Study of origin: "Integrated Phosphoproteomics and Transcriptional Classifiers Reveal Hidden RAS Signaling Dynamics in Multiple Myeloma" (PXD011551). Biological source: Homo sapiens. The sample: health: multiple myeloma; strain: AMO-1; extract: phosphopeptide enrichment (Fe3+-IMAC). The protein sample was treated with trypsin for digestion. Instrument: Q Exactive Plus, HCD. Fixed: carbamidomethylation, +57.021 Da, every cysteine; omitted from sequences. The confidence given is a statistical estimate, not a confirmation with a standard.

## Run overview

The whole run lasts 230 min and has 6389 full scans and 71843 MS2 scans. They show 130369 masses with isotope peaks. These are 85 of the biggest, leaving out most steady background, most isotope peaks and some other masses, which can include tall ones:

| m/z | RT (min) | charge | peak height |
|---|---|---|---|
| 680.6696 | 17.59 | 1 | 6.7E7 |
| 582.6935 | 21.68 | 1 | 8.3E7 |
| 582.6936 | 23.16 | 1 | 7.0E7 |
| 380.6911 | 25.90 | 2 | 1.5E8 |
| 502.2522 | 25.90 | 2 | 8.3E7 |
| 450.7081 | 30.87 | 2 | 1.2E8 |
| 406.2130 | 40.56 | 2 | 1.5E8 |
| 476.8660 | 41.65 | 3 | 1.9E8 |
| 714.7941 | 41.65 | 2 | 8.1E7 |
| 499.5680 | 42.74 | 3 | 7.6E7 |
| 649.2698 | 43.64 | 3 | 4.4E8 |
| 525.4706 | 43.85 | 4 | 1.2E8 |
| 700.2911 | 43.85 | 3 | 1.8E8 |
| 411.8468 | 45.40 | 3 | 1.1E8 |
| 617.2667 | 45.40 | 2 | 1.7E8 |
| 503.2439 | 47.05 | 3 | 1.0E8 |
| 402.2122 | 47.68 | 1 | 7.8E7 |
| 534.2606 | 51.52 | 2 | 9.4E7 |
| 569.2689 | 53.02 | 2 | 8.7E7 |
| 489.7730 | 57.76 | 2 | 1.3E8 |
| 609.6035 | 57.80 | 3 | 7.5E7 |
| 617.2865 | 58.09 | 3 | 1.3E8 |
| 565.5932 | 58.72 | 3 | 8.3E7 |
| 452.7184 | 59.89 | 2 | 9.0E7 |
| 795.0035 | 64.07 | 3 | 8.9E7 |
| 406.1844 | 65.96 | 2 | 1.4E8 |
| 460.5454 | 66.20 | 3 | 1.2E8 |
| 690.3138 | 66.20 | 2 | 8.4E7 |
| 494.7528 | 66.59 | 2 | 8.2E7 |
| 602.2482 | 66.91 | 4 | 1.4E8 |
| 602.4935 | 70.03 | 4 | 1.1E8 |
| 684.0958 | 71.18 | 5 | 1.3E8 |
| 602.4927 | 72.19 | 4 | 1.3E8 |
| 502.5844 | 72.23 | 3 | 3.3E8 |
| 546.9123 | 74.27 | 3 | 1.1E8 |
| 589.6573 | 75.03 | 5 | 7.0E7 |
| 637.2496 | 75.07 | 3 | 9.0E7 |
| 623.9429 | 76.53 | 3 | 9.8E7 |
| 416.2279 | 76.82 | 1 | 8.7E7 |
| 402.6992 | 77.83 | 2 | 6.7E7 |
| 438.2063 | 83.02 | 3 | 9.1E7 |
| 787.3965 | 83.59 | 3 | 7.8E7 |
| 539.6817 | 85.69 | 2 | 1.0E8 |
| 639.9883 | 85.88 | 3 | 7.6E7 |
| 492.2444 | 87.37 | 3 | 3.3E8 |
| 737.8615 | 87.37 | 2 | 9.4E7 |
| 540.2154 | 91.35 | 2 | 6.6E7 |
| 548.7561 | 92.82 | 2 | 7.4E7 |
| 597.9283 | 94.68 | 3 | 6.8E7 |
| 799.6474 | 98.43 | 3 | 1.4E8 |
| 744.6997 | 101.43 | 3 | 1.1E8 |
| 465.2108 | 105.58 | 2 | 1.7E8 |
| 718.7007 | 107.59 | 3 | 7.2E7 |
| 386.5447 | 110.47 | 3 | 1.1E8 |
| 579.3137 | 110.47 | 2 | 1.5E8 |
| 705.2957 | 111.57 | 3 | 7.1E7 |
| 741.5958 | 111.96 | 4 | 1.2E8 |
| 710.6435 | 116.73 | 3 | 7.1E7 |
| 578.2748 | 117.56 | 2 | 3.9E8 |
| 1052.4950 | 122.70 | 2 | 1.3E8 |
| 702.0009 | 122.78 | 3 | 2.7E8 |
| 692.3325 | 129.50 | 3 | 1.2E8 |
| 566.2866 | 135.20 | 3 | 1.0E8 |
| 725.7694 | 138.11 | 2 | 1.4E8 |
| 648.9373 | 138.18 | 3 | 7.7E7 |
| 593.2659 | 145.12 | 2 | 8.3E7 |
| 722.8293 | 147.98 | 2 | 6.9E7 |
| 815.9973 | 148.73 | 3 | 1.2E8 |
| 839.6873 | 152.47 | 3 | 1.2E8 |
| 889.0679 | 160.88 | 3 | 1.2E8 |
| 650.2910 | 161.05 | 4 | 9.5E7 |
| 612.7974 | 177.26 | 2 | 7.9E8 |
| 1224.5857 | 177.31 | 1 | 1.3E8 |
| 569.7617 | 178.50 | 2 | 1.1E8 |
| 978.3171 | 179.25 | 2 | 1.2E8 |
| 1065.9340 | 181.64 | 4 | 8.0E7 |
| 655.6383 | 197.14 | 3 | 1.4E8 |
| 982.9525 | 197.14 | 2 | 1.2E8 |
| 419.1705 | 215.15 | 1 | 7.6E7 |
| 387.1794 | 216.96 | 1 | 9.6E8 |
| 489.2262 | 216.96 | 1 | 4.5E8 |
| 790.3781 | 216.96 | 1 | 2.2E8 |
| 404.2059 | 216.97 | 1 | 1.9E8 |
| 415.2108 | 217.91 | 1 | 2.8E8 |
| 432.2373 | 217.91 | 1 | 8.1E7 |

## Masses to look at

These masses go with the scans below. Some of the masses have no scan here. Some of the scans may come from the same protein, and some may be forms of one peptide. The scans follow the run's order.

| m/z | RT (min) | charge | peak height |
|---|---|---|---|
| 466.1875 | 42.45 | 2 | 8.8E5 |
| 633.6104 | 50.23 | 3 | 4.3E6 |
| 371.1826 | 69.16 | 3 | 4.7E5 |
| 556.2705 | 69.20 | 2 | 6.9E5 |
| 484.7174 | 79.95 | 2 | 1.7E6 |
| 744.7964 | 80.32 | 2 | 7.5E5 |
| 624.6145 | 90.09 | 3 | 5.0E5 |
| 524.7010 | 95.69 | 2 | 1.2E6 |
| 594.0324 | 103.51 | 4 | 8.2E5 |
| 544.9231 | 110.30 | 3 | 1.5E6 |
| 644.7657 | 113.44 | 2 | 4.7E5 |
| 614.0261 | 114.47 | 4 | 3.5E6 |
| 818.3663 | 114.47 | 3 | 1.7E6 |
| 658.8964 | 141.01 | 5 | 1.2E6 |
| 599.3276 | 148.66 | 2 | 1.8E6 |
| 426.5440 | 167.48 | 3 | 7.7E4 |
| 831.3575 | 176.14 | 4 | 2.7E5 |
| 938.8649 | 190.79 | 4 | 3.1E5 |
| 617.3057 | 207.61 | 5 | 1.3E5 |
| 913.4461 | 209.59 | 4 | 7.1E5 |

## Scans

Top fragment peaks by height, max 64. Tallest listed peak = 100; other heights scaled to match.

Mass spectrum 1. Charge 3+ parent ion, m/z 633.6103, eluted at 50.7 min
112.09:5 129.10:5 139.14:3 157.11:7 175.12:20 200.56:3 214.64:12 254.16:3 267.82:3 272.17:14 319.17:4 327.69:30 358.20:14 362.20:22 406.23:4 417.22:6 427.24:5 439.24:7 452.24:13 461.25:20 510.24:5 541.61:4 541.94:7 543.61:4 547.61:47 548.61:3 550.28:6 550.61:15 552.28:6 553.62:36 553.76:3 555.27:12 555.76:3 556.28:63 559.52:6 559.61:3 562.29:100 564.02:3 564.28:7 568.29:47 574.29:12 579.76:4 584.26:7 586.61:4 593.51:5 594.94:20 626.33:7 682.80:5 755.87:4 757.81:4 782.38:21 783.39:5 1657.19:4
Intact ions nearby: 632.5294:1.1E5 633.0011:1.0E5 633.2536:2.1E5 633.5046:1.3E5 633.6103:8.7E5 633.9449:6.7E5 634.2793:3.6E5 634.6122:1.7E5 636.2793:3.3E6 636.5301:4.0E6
ID: RPAEATSS[Phospho]PTS[Phospho]PERPR, probability 75%; alternatively RPAEATS[Phospho]SPTS[Phospho]PERPR, probability 20%
From: Multiple myeloma tumor-associated protein 2 (MMTAG2, Q9BU76)
Fragment assignments (best match): 327.69 y5 2+, 362.20 y6-H3PO4 2+, 782.38 b8-H3PO4, 461.25 y8-H3PO4 2+, 175.12 y1, 272.17 y2, 214.64 y3 2+, 626.33 b6, 157.11 y1-H2O, 510.24 y8 2+, 112.09 immonium R-NH3, 319.17 y5-NH3 2+, 254.16 b2

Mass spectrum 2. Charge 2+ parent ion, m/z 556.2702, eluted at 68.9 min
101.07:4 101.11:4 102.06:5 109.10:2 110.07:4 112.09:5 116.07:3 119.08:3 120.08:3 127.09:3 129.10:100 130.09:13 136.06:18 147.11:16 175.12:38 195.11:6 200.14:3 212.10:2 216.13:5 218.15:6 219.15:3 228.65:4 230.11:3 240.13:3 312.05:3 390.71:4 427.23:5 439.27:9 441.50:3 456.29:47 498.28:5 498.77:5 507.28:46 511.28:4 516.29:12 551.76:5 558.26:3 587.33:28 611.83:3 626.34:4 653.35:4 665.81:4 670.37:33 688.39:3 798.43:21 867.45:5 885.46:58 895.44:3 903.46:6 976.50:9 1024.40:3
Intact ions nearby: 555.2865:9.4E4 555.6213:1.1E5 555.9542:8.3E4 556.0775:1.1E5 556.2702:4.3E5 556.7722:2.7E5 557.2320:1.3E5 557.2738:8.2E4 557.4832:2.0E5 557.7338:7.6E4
ID: KSQT[Phospho]MPALR, probability 98%
From: Dedicator of cytokinesis protein 11 (DOCK11, Q5JSL3)
Fragment assignments: 885.46 y8-H3PO4, 456.29 y4, 507.28 precursor-H3PO4 2+, 175.12 y1, 670.37 y6-H3PO4, 587.33 y5, 798.43 y7-H3PO4, 439.27 y4-NH3, 216.13 b2, 427.23 b4-H3PO4, 112.09 immonium R-NH3, 101.11 a1, 228.65 y4 2+, 101.07 immonium Q

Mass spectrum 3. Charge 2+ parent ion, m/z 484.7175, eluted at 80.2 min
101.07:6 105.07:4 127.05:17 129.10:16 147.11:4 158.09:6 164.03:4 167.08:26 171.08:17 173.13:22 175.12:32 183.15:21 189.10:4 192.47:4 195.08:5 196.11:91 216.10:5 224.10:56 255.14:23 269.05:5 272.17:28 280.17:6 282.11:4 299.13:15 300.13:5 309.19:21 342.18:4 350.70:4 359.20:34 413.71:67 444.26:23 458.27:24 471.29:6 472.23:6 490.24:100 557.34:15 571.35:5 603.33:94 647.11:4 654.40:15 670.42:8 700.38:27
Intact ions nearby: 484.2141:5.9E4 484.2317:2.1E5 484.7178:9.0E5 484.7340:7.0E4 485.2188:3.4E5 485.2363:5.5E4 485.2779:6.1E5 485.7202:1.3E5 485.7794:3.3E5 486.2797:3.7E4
ID: TS[Phospho]PIMSPR, probability 85%; alternatively T[Phospho]SPIMSPR, probability 10%
From: Nuclear factor of activated T-cells, cytoplasmic 2 (NFATC2, Q13469)
Fragment assignments (best match): 490.24 y4, 603.33 y5, 359.20 y3, 175.12 y1, 272.17 y2, 700.38 y6, 255.14 y2-NH3, 171.08 b2-H3PO4, 472.23 y4-H2O, 158.09 y1-NH3, 269.05 b2, 342.18 y3-NH3
Another precursor seems to contribute: GGGQIIPTAR/2 at m/z 485.28, with 300.13 b4, 444.26 y4, 557.34 y5, 670.42 y6

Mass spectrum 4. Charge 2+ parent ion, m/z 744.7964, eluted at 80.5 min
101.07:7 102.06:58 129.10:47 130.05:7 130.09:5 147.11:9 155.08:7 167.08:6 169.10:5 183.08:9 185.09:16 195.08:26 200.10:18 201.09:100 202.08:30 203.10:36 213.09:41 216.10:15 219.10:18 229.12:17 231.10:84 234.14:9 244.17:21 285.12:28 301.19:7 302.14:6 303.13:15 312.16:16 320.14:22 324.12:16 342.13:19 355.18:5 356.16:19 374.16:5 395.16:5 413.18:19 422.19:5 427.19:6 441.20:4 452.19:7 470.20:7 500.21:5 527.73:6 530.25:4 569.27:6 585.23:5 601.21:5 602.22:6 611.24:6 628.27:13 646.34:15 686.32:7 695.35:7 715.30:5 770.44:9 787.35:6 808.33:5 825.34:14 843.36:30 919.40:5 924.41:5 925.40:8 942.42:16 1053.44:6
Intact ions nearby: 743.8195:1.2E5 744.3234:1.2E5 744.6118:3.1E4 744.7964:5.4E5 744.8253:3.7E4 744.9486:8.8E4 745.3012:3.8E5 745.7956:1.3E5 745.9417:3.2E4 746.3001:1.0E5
ID: SNTAGSQS[Phospho]QVETEA, probability 60%; alternatively SNTAGS[Phospho]QSQVETEA, probability 35%
From: Peptidyl-prolyl cis-trans isomerase FKBP4 (FKBP4, Q02790)
Fragment assignments (best match): 201.09 y2-H2O, 102.06 immonium E, 202.08 b2, 843.36 b9-H3PO4, 285.12 b3-H2O, 320.14 y3, 413.18 b5-H2O, 356.16 b4-H2O, 219.10 y2, 942.42 b10-H3PO4, 216.10 internal AGS, 303.13 b3, 628.27 b7-H2O, 101.07 immonium Q, 302.14 y3-H2O, 715.30 b8-H3PO4, 374.16 b4, 500.21 b6-H2O, 530.25 y5-H2O

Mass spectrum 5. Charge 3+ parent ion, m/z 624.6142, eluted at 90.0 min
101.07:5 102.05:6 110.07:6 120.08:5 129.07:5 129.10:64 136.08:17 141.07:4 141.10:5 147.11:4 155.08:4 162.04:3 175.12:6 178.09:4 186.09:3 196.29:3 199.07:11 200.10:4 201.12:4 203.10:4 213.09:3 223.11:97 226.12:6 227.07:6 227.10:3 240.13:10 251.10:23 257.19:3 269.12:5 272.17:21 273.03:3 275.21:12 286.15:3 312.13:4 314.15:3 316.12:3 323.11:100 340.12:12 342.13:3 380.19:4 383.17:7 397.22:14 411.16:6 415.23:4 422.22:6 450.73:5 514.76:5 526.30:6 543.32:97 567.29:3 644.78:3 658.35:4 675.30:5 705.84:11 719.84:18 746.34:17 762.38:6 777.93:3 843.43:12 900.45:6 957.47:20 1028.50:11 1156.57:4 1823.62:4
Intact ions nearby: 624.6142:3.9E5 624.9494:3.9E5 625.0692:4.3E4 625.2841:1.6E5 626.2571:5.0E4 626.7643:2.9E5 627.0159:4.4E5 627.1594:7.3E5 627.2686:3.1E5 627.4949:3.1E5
ID: SYLS[Phospho]GGAGAAGGGGADPGNKK, probability 99%
From: Transcriptional repressor protein YY1 (YY1, P25490)
Fragment assignments: 543.32 y5, 223.11 a2, 129.10 y1-H2O, 251.10 b2, 272.17 y5 2+, 957.47 y11, 746.34 b9-H3PO4, 136.08 immonium Y, 397.22 internal PGNK, 843.43 y9, 275.21 y2, 705.84 y18-H3PO4 2+, 900.45 y10, 526.30 y5-NH3, 762.38 y19-H3PO4 2+, 422.22 y9 2+, 101.07 internal GA-CO, 675.30 b8-H3PO4, 514.76 y12 2+, 129.07 internal GA, 450.73 y10 2+, 269.12 internal PGN, 147.11 y1, 155.08 internal PG, 658.35 y6, 1156.57 y14, 200.10 internal AGA, 213.09 internal DP, 186.09 internal GGA

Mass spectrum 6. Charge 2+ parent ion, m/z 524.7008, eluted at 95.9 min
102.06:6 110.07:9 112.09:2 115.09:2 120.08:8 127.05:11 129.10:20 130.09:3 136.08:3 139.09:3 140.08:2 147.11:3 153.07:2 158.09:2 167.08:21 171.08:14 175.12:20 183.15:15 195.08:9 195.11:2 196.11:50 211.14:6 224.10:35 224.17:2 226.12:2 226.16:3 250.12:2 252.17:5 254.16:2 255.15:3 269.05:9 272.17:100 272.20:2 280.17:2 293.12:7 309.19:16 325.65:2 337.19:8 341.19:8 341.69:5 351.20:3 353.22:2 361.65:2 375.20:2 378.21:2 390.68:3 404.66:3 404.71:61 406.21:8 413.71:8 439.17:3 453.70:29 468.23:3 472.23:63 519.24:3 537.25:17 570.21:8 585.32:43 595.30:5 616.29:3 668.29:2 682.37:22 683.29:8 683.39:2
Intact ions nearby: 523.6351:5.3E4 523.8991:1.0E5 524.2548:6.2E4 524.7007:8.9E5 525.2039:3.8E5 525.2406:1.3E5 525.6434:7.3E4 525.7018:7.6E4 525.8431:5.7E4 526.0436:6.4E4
Relative to scan 3, this peptide measures about 79.97 Da heavier. Recurring here: scan 3's b2, y1 and y2. Shifted by that mass: that scan's y3 to 439.17, y4 to 570.21, y5 to 683.29.
ID: TS[Phospho]PIMS[Phospho]PR, probability 90%; alternatively T[Phospho]SPIMS[Phospho]PR, probability 5%
From: Nuclear factor of activated T-cells, cytoplasmic 2 (NFATC2, Q13469)
Fragment assignments (best match): 272.17 y2, 472.23 y4-H3PO4, 585.32 y5-H3PO4, 682.37 y6-H3PO4, 175.12 y1, 183.15 internal PI-CO, 171.08 b2-H3PO4, 269.05 b2, 570.21 y4, 683.29 y5, 341.19 y3-H3PO4, 211.14 internal PI, 341.69 y6-H3PO4 2+, 255.15 y2-NH3, 439.17 y3, 390.68 y6 2+, 158.09 y1-NH3, 254.16 y2-H2O, 112.09 immonium R-NH3

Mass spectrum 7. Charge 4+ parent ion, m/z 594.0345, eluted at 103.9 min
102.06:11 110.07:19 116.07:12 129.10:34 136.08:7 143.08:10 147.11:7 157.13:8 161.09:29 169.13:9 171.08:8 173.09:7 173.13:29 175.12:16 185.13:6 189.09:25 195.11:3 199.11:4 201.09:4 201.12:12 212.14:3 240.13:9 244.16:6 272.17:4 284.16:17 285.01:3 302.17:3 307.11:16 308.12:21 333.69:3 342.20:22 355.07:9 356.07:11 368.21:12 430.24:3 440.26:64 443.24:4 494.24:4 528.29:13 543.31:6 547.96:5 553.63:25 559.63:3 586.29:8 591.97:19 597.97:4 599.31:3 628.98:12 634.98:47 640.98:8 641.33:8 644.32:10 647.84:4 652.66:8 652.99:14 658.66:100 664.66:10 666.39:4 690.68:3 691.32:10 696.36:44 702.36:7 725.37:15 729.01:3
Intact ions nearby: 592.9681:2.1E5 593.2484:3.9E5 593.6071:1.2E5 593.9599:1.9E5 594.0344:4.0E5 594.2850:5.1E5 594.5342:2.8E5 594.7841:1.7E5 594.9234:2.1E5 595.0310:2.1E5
ID: TSLAEDSCLGRHS[Phospho]PVPRPASR, probability 70%; alternatively TSLAEDS[Phospho]CLGRHSPVPRPASR, probability 15%
From: Nuclear factor of activated T-cells, cytoplasmic 2 (NFATC2, Q13469)
Fragment assignments (best match): 440.26 y8 2+, 161.09 a2, 189.09 b2, 342.20 y6 2+, 110.07 immonium H, 284.16 b3-H2O, 175.12 y1, 102.06 immonium E, 691.32 y18 3+, 171.08 b2-H2O, 586.29 y15 3+, 543.31 y10-H3PO4 2+, 729.01 y19 3+, 302.17 b3, 333.69 y6-NH3 2+, 430.24 y4

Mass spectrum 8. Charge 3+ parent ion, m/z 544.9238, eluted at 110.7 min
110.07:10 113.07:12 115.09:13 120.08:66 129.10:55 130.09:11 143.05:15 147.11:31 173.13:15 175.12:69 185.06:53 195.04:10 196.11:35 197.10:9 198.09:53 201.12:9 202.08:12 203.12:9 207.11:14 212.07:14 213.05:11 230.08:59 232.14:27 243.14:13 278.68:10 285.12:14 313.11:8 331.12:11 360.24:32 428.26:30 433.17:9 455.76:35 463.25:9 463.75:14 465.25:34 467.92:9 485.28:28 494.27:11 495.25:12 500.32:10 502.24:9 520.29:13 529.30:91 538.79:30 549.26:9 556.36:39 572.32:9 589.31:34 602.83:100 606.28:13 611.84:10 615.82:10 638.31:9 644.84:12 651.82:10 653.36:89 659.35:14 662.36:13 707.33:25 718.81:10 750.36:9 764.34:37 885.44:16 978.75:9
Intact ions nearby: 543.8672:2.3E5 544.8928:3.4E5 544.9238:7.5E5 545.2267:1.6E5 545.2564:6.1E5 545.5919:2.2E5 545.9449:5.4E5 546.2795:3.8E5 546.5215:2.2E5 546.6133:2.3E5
ID: DNTFFRES[Phospho]PVGRK, probability 99%
From: Periphilin-1 (PPHLN1, Q8NEY8)
Fragment assignments: 602.83 y10-H3PO4 2+, 529.30 y9-H3PO4 2+, 653.36 y11-H3PO4 2+, 120.08 immonium F, 230.08 b2, 129.10 y1-H2O, 556.36 y5, 764.34 b6-NH3, 455.76 y8-H3PO4 2+, 360.24 y3, 147.11 y1, 212.07 b2-H2O, 202.08 a2, 213.05 b2-NH3, 130.09 y1-NH3, 331.12 b3, 651.82 y10 2+, 278.68 y5 2+, 750.36 y12-H2O 2+, 313.11 b3-H2O

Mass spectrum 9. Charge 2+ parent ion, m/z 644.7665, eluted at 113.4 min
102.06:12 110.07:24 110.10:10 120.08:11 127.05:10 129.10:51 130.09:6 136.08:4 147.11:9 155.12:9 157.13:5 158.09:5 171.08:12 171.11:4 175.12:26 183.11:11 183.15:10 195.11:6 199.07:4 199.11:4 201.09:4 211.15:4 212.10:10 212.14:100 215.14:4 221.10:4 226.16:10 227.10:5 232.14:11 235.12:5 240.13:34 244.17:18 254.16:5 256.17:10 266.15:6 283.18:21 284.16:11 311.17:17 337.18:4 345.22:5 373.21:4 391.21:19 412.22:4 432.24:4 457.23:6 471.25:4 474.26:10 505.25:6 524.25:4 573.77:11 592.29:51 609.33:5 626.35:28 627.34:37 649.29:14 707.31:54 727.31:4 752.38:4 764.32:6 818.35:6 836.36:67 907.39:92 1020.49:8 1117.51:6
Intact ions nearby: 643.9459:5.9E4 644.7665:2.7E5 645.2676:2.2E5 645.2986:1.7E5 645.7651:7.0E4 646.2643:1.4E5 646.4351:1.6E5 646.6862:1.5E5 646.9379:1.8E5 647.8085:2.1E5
ID: TS[Phospho]LAEDSCLGR, probability 90%; alternatively T[Phospho]SLAEDSCLGR, probability 5%
From: Nuclear factor of activated T-cells, cytoplasmic 2 (NFATC2, Q13469)
Fragment assignments (best match): 907.39 y8, 836.36 y7, 707.31 y6, 592.29 y5, 175.12 y1, 102.06 immonium E, 171.08 b2-H3PO4, 232.14 y2, 284.16 b3-H3PO4, 1020.49 y9, 818.35 y7-H2O, 505.25 y4, 158.09 y1-NH3, 345.22 y3

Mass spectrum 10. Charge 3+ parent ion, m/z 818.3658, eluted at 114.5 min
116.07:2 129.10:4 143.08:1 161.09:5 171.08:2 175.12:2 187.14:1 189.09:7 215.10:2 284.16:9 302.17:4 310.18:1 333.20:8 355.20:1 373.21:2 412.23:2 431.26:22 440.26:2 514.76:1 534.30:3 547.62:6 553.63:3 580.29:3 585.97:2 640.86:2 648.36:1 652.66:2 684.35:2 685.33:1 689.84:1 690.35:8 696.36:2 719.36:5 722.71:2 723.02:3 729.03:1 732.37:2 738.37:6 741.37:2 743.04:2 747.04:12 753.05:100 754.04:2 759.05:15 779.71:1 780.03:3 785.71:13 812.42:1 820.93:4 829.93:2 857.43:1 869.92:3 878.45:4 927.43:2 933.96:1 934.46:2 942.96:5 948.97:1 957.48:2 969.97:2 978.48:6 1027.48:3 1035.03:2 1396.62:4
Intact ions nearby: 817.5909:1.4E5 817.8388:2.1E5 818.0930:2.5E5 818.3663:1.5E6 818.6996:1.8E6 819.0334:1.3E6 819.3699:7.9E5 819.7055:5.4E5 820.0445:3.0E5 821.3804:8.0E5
ID: TSLAEDSCLGRHS[Phospho]PVPRPAS[Phospho]R, probability 98%
From: Nuclear factor of activated T-cells, cytoplasmic 2 (NFATC2, Q13469)
Fragment assignments: 431.26 y8-H3PO4 2+, 785.71 precursor-H3PO4 3+, 284.16 b3-H2O, 333.20 y6-H3PO4 2+, 189.09 b2, 161.09 a2, 1396.62 b13-H3PO4, 302.17 b3, 869.92 y15-H3PO4 2+, 1027.48 y18-H3PO4 2+, 412.23 y4-H3PO4, 171.08 b2-H2O, 927.43 y16-H3PO4 2+, 175.12 y1, 373.21 b4, 689.84 y12-H3PO4 2+, 355.20 b4-H2O, 514.76 y9-H3PO4 2+

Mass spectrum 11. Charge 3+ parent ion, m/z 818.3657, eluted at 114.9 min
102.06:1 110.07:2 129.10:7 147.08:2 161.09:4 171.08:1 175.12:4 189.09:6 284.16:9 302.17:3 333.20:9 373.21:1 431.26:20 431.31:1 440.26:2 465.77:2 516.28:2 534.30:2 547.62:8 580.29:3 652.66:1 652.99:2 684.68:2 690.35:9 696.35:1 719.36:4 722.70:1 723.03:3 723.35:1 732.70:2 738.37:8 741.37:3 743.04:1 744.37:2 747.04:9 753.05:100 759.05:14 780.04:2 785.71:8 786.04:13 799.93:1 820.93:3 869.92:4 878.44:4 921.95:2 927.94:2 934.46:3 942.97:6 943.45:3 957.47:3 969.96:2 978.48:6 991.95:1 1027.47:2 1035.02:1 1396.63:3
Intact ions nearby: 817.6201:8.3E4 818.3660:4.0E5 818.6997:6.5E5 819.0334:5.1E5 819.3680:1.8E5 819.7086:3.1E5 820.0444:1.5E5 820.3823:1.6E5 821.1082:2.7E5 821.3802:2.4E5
The same precursor as scan 10 and at about the same time. Shared peaks include scan 10's b2, b3, b4 and y1.
ID: TSLAEDSCLGRHS[Phospho]PVPRPAS[Phospho]R, probability 70%; alternatively TSLAEDS[Phospho]CLGRHSPVPRPAS[Phospho]R, probability 15%; alternatively none of these, probability 15%
From: Nuclear factor of activated T-cells, cytoplasmic 2 (NFATC2, Q13469)
Fragment assignments (best match): 431.26 y8-H3PO4 2+, 786.04 precursor-H3PO4 3+ 13C, 284.16 b3-H2O, 333.20 y6-H3PO4 2+, 785.71 precursor-H3PO4 3+, 189.09 b2, 869.92 y15-H3PO4 2+, 161.09 a2, 175.12 y1, 302.17 b3, 1396.63 b13-H3PO4, 1027.47 y18-H3PO4 2+, 110.07 immonium H, 102.06 immonium E, 991.95 y17-H3PO4 2+, 373.21 b4, 171.08 b2-H2O

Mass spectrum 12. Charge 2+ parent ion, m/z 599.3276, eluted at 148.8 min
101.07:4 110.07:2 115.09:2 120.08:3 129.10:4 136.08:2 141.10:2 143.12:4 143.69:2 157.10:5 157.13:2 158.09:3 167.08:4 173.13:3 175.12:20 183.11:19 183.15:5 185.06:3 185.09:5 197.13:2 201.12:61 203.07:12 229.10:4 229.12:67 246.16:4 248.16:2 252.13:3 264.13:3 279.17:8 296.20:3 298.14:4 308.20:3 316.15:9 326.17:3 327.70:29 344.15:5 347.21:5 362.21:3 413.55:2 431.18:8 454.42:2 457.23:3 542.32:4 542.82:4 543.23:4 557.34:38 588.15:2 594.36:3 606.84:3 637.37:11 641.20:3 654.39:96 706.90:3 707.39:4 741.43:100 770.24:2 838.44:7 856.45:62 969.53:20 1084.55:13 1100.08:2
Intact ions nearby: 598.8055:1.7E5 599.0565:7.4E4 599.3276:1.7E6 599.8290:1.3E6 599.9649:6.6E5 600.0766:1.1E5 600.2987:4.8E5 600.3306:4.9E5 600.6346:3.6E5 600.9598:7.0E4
ID: LDIDSPPITAR, probability 99%
From: Pyruvate kinase PKM (PKM, P14618)
Fragment assignments: 741.43 y7, 654.39 y6, 229.12 b2, 856.45 y8, 201.12 a2, 557.34 y5, 327.70 y6 2+, 969.53 y9, 175.12 y1, 203.07 internal DS, 637.37 y6-NH3, 316.15 internal IDS, 279.17 y5 2+, 431.18 internal DIDS, 838.44 y8-H2O, 157.10 internal SP-CO, 347.21 y3, 185.09 internal SP, 344.15 internal DID, 298.14 internal IDS-H2O, 246.16 y2, 167.08 internal SP-H2O, 362.21 y7-H2O 2+, 158.09 y1-NH3, 457.23 b4, 308.20 internal PPI, 185.06 internal DS-H2O

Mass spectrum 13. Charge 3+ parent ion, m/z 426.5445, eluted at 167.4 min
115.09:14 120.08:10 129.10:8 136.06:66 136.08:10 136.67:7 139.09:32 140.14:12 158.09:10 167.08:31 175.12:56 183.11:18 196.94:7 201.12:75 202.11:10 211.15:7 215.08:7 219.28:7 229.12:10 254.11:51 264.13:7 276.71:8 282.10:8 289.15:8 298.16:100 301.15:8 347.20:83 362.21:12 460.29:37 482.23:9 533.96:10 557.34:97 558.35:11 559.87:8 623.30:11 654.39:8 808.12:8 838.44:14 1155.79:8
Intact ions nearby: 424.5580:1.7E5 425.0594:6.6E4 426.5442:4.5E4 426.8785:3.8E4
Relative to scan 12, the neutral mass is about 79.97 Da heavier. The peaks in common include that scan's b2, y1, y3, y5 and y6.
ID: LDIDS[Phospho]PPITAR, probability 99%
From: Pyruvate kinase PKM (PKM, P14618)
Fragment assignments: 557.34 y5, 347.20 y3, 201.12 a2, 175.12 y1, 460.29 y4, 838.44 y8-H3PO4, 362.21 y7-H3PO4 2+, 623.30 b6-H3PO4, 158.09 y1-NH3, 229.12 b2, 654.39 y6, 211.15 internal PI

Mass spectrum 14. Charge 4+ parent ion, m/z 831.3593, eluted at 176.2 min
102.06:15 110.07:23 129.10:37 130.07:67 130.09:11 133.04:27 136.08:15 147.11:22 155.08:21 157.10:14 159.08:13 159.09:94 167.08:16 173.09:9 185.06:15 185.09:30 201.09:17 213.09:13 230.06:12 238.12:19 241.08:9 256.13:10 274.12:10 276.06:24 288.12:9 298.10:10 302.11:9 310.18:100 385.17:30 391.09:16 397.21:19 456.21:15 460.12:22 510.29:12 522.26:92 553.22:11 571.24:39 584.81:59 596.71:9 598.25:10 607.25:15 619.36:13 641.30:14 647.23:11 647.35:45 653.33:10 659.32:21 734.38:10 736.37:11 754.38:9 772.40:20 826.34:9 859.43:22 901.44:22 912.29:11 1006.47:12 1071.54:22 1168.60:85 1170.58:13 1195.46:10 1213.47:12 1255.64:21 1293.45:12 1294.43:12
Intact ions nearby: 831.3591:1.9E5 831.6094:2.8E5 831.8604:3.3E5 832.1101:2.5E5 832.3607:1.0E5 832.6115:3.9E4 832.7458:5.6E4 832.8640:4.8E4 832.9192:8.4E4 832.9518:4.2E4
ID: CDDS[Phospho]PRTPSNTPSAEADWSPGLELHPDYK, probability 85%; alternatively CDDSPRT[Phospho]PSNTPSAEADWSPGLELHPDYK, probability 10%
From: Deoxynucleoside triphosphate triphosphohydrolase SAMHD1 (SAMHD1, Q9Y3Z3)
Fragment assignments (best match): 310.18 y2, 159.09 immonium W, 522.26 y4, 1168.60 y10, 584.81 y10 2+, 647.35 internal PGLELH, 571.24 internal PSAEAD, 129.10 y1-H2O, 385.17 internal PSAE, 185.09 internal PS, 133.04 a1, 276.06 b2, 110.07 immonium H, 1071.54 y9, 460.12 b4-H3PO4, 147.11 y1, 901.44 y7, 659.32 y5, 155.08 internal PG, 1255.64 y11, 772.40 y6, 238.12 internal PSA-H2O, 397.21 internal PGLE, 201.09 internal AE, 167.08 internal PS-H2O, 391.09 b3, 607.25 b11-H3PO4 2+, 136.08 immonium Y, 456.21 internal PSAEA, 102.06 immonium E, 157.10 internal PS-CO, 641.30 y5-H2O, 159.08 internal SA, 213.09 internal PD, 510.29 internal PGLEL, 1006.47 y18 2+, 1294.43 b11-NH3, 1293.45 b11-H2O, 1213.47 b11-H3PO4, 130.09 y1-NH3, 647.23 b11-H2O 2+, 912.29 b7, 256.13 internal PSA, 274.12 internal WS, 653.33 internal PRTPSN, 754.38 y6-H2O, 596.71 b10-H2O 2+, 173.09 internal AE-CO, 288.12 internal SAE, 302.11 internal DW

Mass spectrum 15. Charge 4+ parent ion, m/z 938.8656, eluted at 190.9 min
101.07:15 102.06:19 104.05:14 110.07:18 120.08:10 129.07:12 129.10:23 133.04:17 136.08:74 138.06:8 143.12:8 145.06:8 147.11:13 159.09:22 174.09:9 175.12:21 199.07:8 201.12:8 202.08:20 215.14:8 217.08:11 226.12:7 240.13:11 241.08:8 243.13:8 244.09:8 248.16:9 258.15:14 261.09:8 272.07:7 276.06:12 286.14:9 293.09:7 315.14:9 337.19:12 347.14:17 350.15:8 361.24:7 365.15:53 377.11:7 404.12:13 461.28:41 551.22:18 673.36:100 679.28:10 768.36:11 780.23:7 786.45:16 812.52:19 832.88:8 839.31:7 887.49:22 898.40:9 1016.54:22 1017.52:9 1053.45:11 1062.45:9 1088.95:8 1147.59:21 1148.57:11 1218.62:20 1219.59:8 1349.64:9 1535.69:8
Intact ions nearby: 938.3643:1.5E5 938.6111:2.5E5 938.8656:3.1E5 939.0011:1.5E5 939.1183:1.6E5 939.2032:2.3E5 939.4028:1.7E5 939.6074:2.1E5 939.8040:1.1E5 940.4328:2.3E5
ID: NSYWQCSECDQAGS[Phospho]SDMEADMAMETLPDGTKR picked at isotope +2, probability 55%; alternatively NSYWQCSECDQAGSS[Phospho]DMEADMAMETLPDGTKR picked at isotope +2, probability 40%
From: PHD finger protein 14 (PHF14, O94880)
Fragment assignments (best match): 673.36 y6, 136.08 immonium Y, 365.15 b3, 461.28 y4, 159.09 immonium W, 1016.54 y9, 887.49 y8, 1147.59 y10, 175.12 y1, 202.08 b2, 1218.62 y11, 102.06 immonium E, 551.22 b4, 133.04 immonium C(cam), 347.14 b3-H2O, 786.45 y7, 101.07 immonium Q, 104.05 immonium M, 404.12 internal CDQ, 276.06 internal CD, 129.07 internal AG, 337.19 y6 2+, 768.36 y14 2+, 217.08 internal SE, 679.28 b5, 315.14 internal WQ, 1349.64 y12, 898.40 y16 2+, 174.09 a2, 1062.45 y20-H3PO4 2+, 244.09 internal DQ, 215.14 internal TL, 350.15 internal YW, 261.09 internal ME, 832.88 y15 2+, 199.07 internal SE-H2O, 377.11 internal CSE, 839.31 b6

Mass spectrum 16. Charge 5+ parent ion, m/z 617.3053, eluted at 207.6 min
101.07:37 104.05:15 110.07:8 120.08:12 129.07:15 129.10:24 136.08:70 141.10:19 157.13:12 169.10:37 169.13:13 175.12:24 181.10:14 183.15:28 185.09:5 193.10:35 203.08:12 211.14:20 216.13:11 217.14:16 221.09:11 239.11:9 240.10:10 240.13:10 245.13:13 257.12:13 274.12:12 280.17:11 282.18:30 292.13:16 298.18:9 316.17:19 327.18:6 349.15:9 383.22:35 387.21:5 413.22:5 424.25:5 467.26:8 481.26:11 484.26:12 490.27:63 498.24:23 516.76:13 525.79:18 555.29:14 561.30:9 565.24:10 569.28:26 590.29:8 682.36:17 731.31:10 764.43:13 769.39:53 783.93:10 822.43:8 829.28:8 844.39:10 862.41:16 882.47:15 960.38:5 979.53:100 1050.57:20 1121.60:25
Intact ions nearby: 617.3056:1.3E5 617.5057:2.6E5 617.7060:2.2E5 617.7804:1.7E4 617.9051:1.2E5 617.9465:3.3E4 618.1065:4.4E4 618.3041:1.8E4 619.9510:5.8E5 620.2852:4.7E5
ID: SKS[Phospho]LS[Phospho]PSLLGYQQPALMAAPLSLADAHR, probability 80%; alternatively S[Phospho]KSLS[Phospho]PSLLGYQQPALMAAPLSLADAHR, probability 10%
From: Nuclear factor of activated T-cells, cytoplasmic 2 (NFATC2, Q13469)
Fragment assignments (best match): 979.53 y9, 136.08 immonium Y, 490.27 y9 2+, 769.39 y7, 101.07 immonium Q, 169.10 internal PA, 383.22 y3, 193.10 internal GY-CO, 282.18 internal PAL, 183.15 internal PL-CO, 569.28 y5, 1121.60 y11, 175.12 y1, 498.24 y4, 1050.57 y10, 211.14 internal PL, 316.17 internal ALM, 141.10 internal PA-CO, 525.79 y10 2+, 682.36 y6, 862.41 b8-H3PO4, 292.13 internal YQ, 217.14 internal LM-CO, 104.05 immonium M, 882.47 y8, 555.29 internal PALMAA, 245.13 internal LM, 516.76 b10-H3PO4 2+, 257.12 internal QQ, 274.12 internal MAA, 203.08 internal MA, 484.26 internal PALMA, 221.09 internal GY, 216.13 b2, 280.17 internal PSL-H2O, 481.26 y9-H2O 2+, 240.13 internal AAP, 240.10 b4-NH3 2+, 565.24 b5-H3PO4, 298.18 internal PSL, 349.15 internal GYQ, 561.30 y11 2+, 822.43 y16-H2O 2+, 110.07 immonium H, 829.28 b7-H2O, 327.18 y9 3+, 413.22 internal PALM, 185.09 internal PS, 387.21 internal ALMA, 960.38 b8

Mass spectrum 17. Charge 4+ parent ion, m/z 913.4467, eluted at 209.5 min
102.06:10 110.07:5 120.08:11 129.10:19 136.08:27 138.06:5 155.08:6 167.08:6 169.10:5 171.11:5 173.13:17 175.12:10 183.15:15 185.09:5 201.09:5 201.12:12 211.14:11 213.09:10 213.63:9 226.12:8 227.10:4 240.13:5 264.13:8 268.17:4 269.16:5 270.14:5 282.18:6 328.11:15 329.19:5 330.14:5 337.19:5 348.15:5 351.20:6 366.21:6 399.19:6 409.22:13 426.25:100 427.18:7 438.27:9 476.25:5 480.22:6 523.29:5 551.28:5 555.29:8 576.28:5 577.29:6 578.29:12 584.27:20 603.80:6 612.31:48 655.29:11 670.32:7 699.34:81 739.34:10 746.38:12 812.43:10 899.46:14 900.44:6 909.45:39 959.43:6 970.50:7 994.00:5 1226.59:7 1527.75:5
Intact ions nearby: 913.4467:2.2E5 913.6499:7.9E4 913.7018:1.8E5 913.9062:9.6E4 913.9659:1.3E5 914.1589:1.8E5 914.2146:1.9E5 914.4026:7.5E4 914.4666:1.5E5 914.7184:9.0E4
ID: VAS[Phospho]PPSGPAYPDDVLDYGLKPYSPLASLSGEPPGR picked at isotope +1, probability 80%; alternatively VASPPS[Phospho]GPAYPDDVLDYGLKPYSPLASLSGEPPGR picked at isotope +1, probability 5%
From: Nuclear factor of activated T-cells, cytoplasmic 2 (NFATC2, Q13469)
Fragment assignments (best match): 426.25 y4, 699.34 y7, 612.31 y6, 909.45 b10-H3PO4, 136.08 immonium Y, 173.13 internal SL-CO, 183.15 internal PL-CO, 328.11 internal PDD, 899.46 y9, 409.22 y4-NH3, 746.38 b9-H3PO4, 578.29 b7-H3PO4, 201.12 internal SL, 211.14 internal PL, 655.29 internal PDDVLD, 102.06 immonium E, 812.43 y8, 175.12 y1, 213.09 internal PD, 213.63 y4 2+, 555.29 y5, 226.12 internal GPA, 427.18 internal PDDV, 970.50 y10, 167.08 internal PS-H2O, 282.18 internal PLA, 155.08 internal GP, 348.15 internal PYS, 329.19 y3, 171.11 b2, 476.25 internal KPYS, 240.13 b3-H3PO4, 330.14 internal PYS-H2O, 169.10 internal PA, 185.09 internal PS, 337.19 b4-H3PO4, 227.10 internal EP

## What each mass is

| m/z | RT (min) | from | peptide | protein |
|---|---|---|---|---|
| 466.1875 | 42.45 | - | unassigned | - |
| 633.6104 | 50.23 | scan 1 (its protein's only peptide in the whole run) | RPAEATSS[Phospho]PTS[Phospho]PERPR (site uncertain) | MMTAG2 (rests on one peptide) |
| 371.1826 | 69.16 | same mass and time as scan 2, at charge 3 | KSQT[Phospho]MPALR | DOCK11 |
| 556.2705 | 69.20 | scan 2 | KSQT[Phospho]MPALR | DOCK11 |
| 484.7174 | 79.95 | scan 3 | TS[Phospho]PIMSPR (site uncertain) | NFATC2 |
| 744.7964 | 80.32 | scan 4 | SNTAGSQS[Phospho]QVETEA (site uncertain) | FKBP4 |
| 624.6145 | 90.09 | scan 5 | SYLS[Phospho]GGAGAAGGGGADPGNKK | YY1 |
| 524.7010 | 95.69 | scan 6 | TS[Phospho]PIMS[Phospho]PR (site uncertain) | NFATC2 |
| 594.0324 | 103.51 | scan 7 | TSLAEDSCLGRHS[Phospho]PVPRPASR (site uncertain) | NFATC2 |
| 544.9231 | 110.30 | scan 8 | DNTFFRES[Phospho]PVGRK | PPHLN1 |
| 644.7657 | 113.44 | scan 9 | TS[Phospho]LAEDSCLGR (site uncertain) | NFATC2 |
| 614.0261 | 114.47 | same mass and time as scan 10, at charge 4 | TSLAEDSCLGRHS[Phospho]PVPRPAS[Phospho]R | NFATC2 |
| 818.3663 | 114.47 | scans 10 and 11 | TSLAEDSCLGRHS[Phospho]PVPRPAS[Phospho]R | NFATC2 |
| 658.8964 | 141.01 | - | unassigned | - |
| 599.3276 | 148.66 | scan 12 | LDIDSPPITAR | PKM |
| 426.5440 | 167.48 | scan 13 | LDIDS[Phospho]PPITAR | PKM |
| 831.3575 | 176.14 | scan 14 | CDDS[Phospho]PRTPSNTPSAEADWSPGLELHPDYK (site uncertain) | SAMHD1 |
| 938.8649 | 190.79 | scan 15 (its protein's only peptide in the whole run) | NSYWQCSECDQAGS[Phospho]SDMEADMAMETLPDGTKR picked at isotope +2 (site uncertain) | PHF14 (rests on one peptide) |
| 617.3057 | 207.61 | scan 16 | SKS[Phospho]LS[Phospho]PSLLGYQQPALMAAPLSLADAHR (site uncertain) | NFATC2 |
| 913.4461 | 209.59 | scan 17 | VAS[Phospho]PPSGPAYPDDVLDYGLKPYSPLASLSGEPPGR picked at isotope +1 (site uncertain) | NFATC2 |

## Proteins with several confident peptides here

- Scans 3, 6, 7, 9, 10, 11, 16 and 17: 5 peptides of Nuclear factor of activated T-cells, cytoplasmic 2 (NFATC2, Q13469). These scans cover residues 51-85, 216-244 and 755-782 of its 925 residues.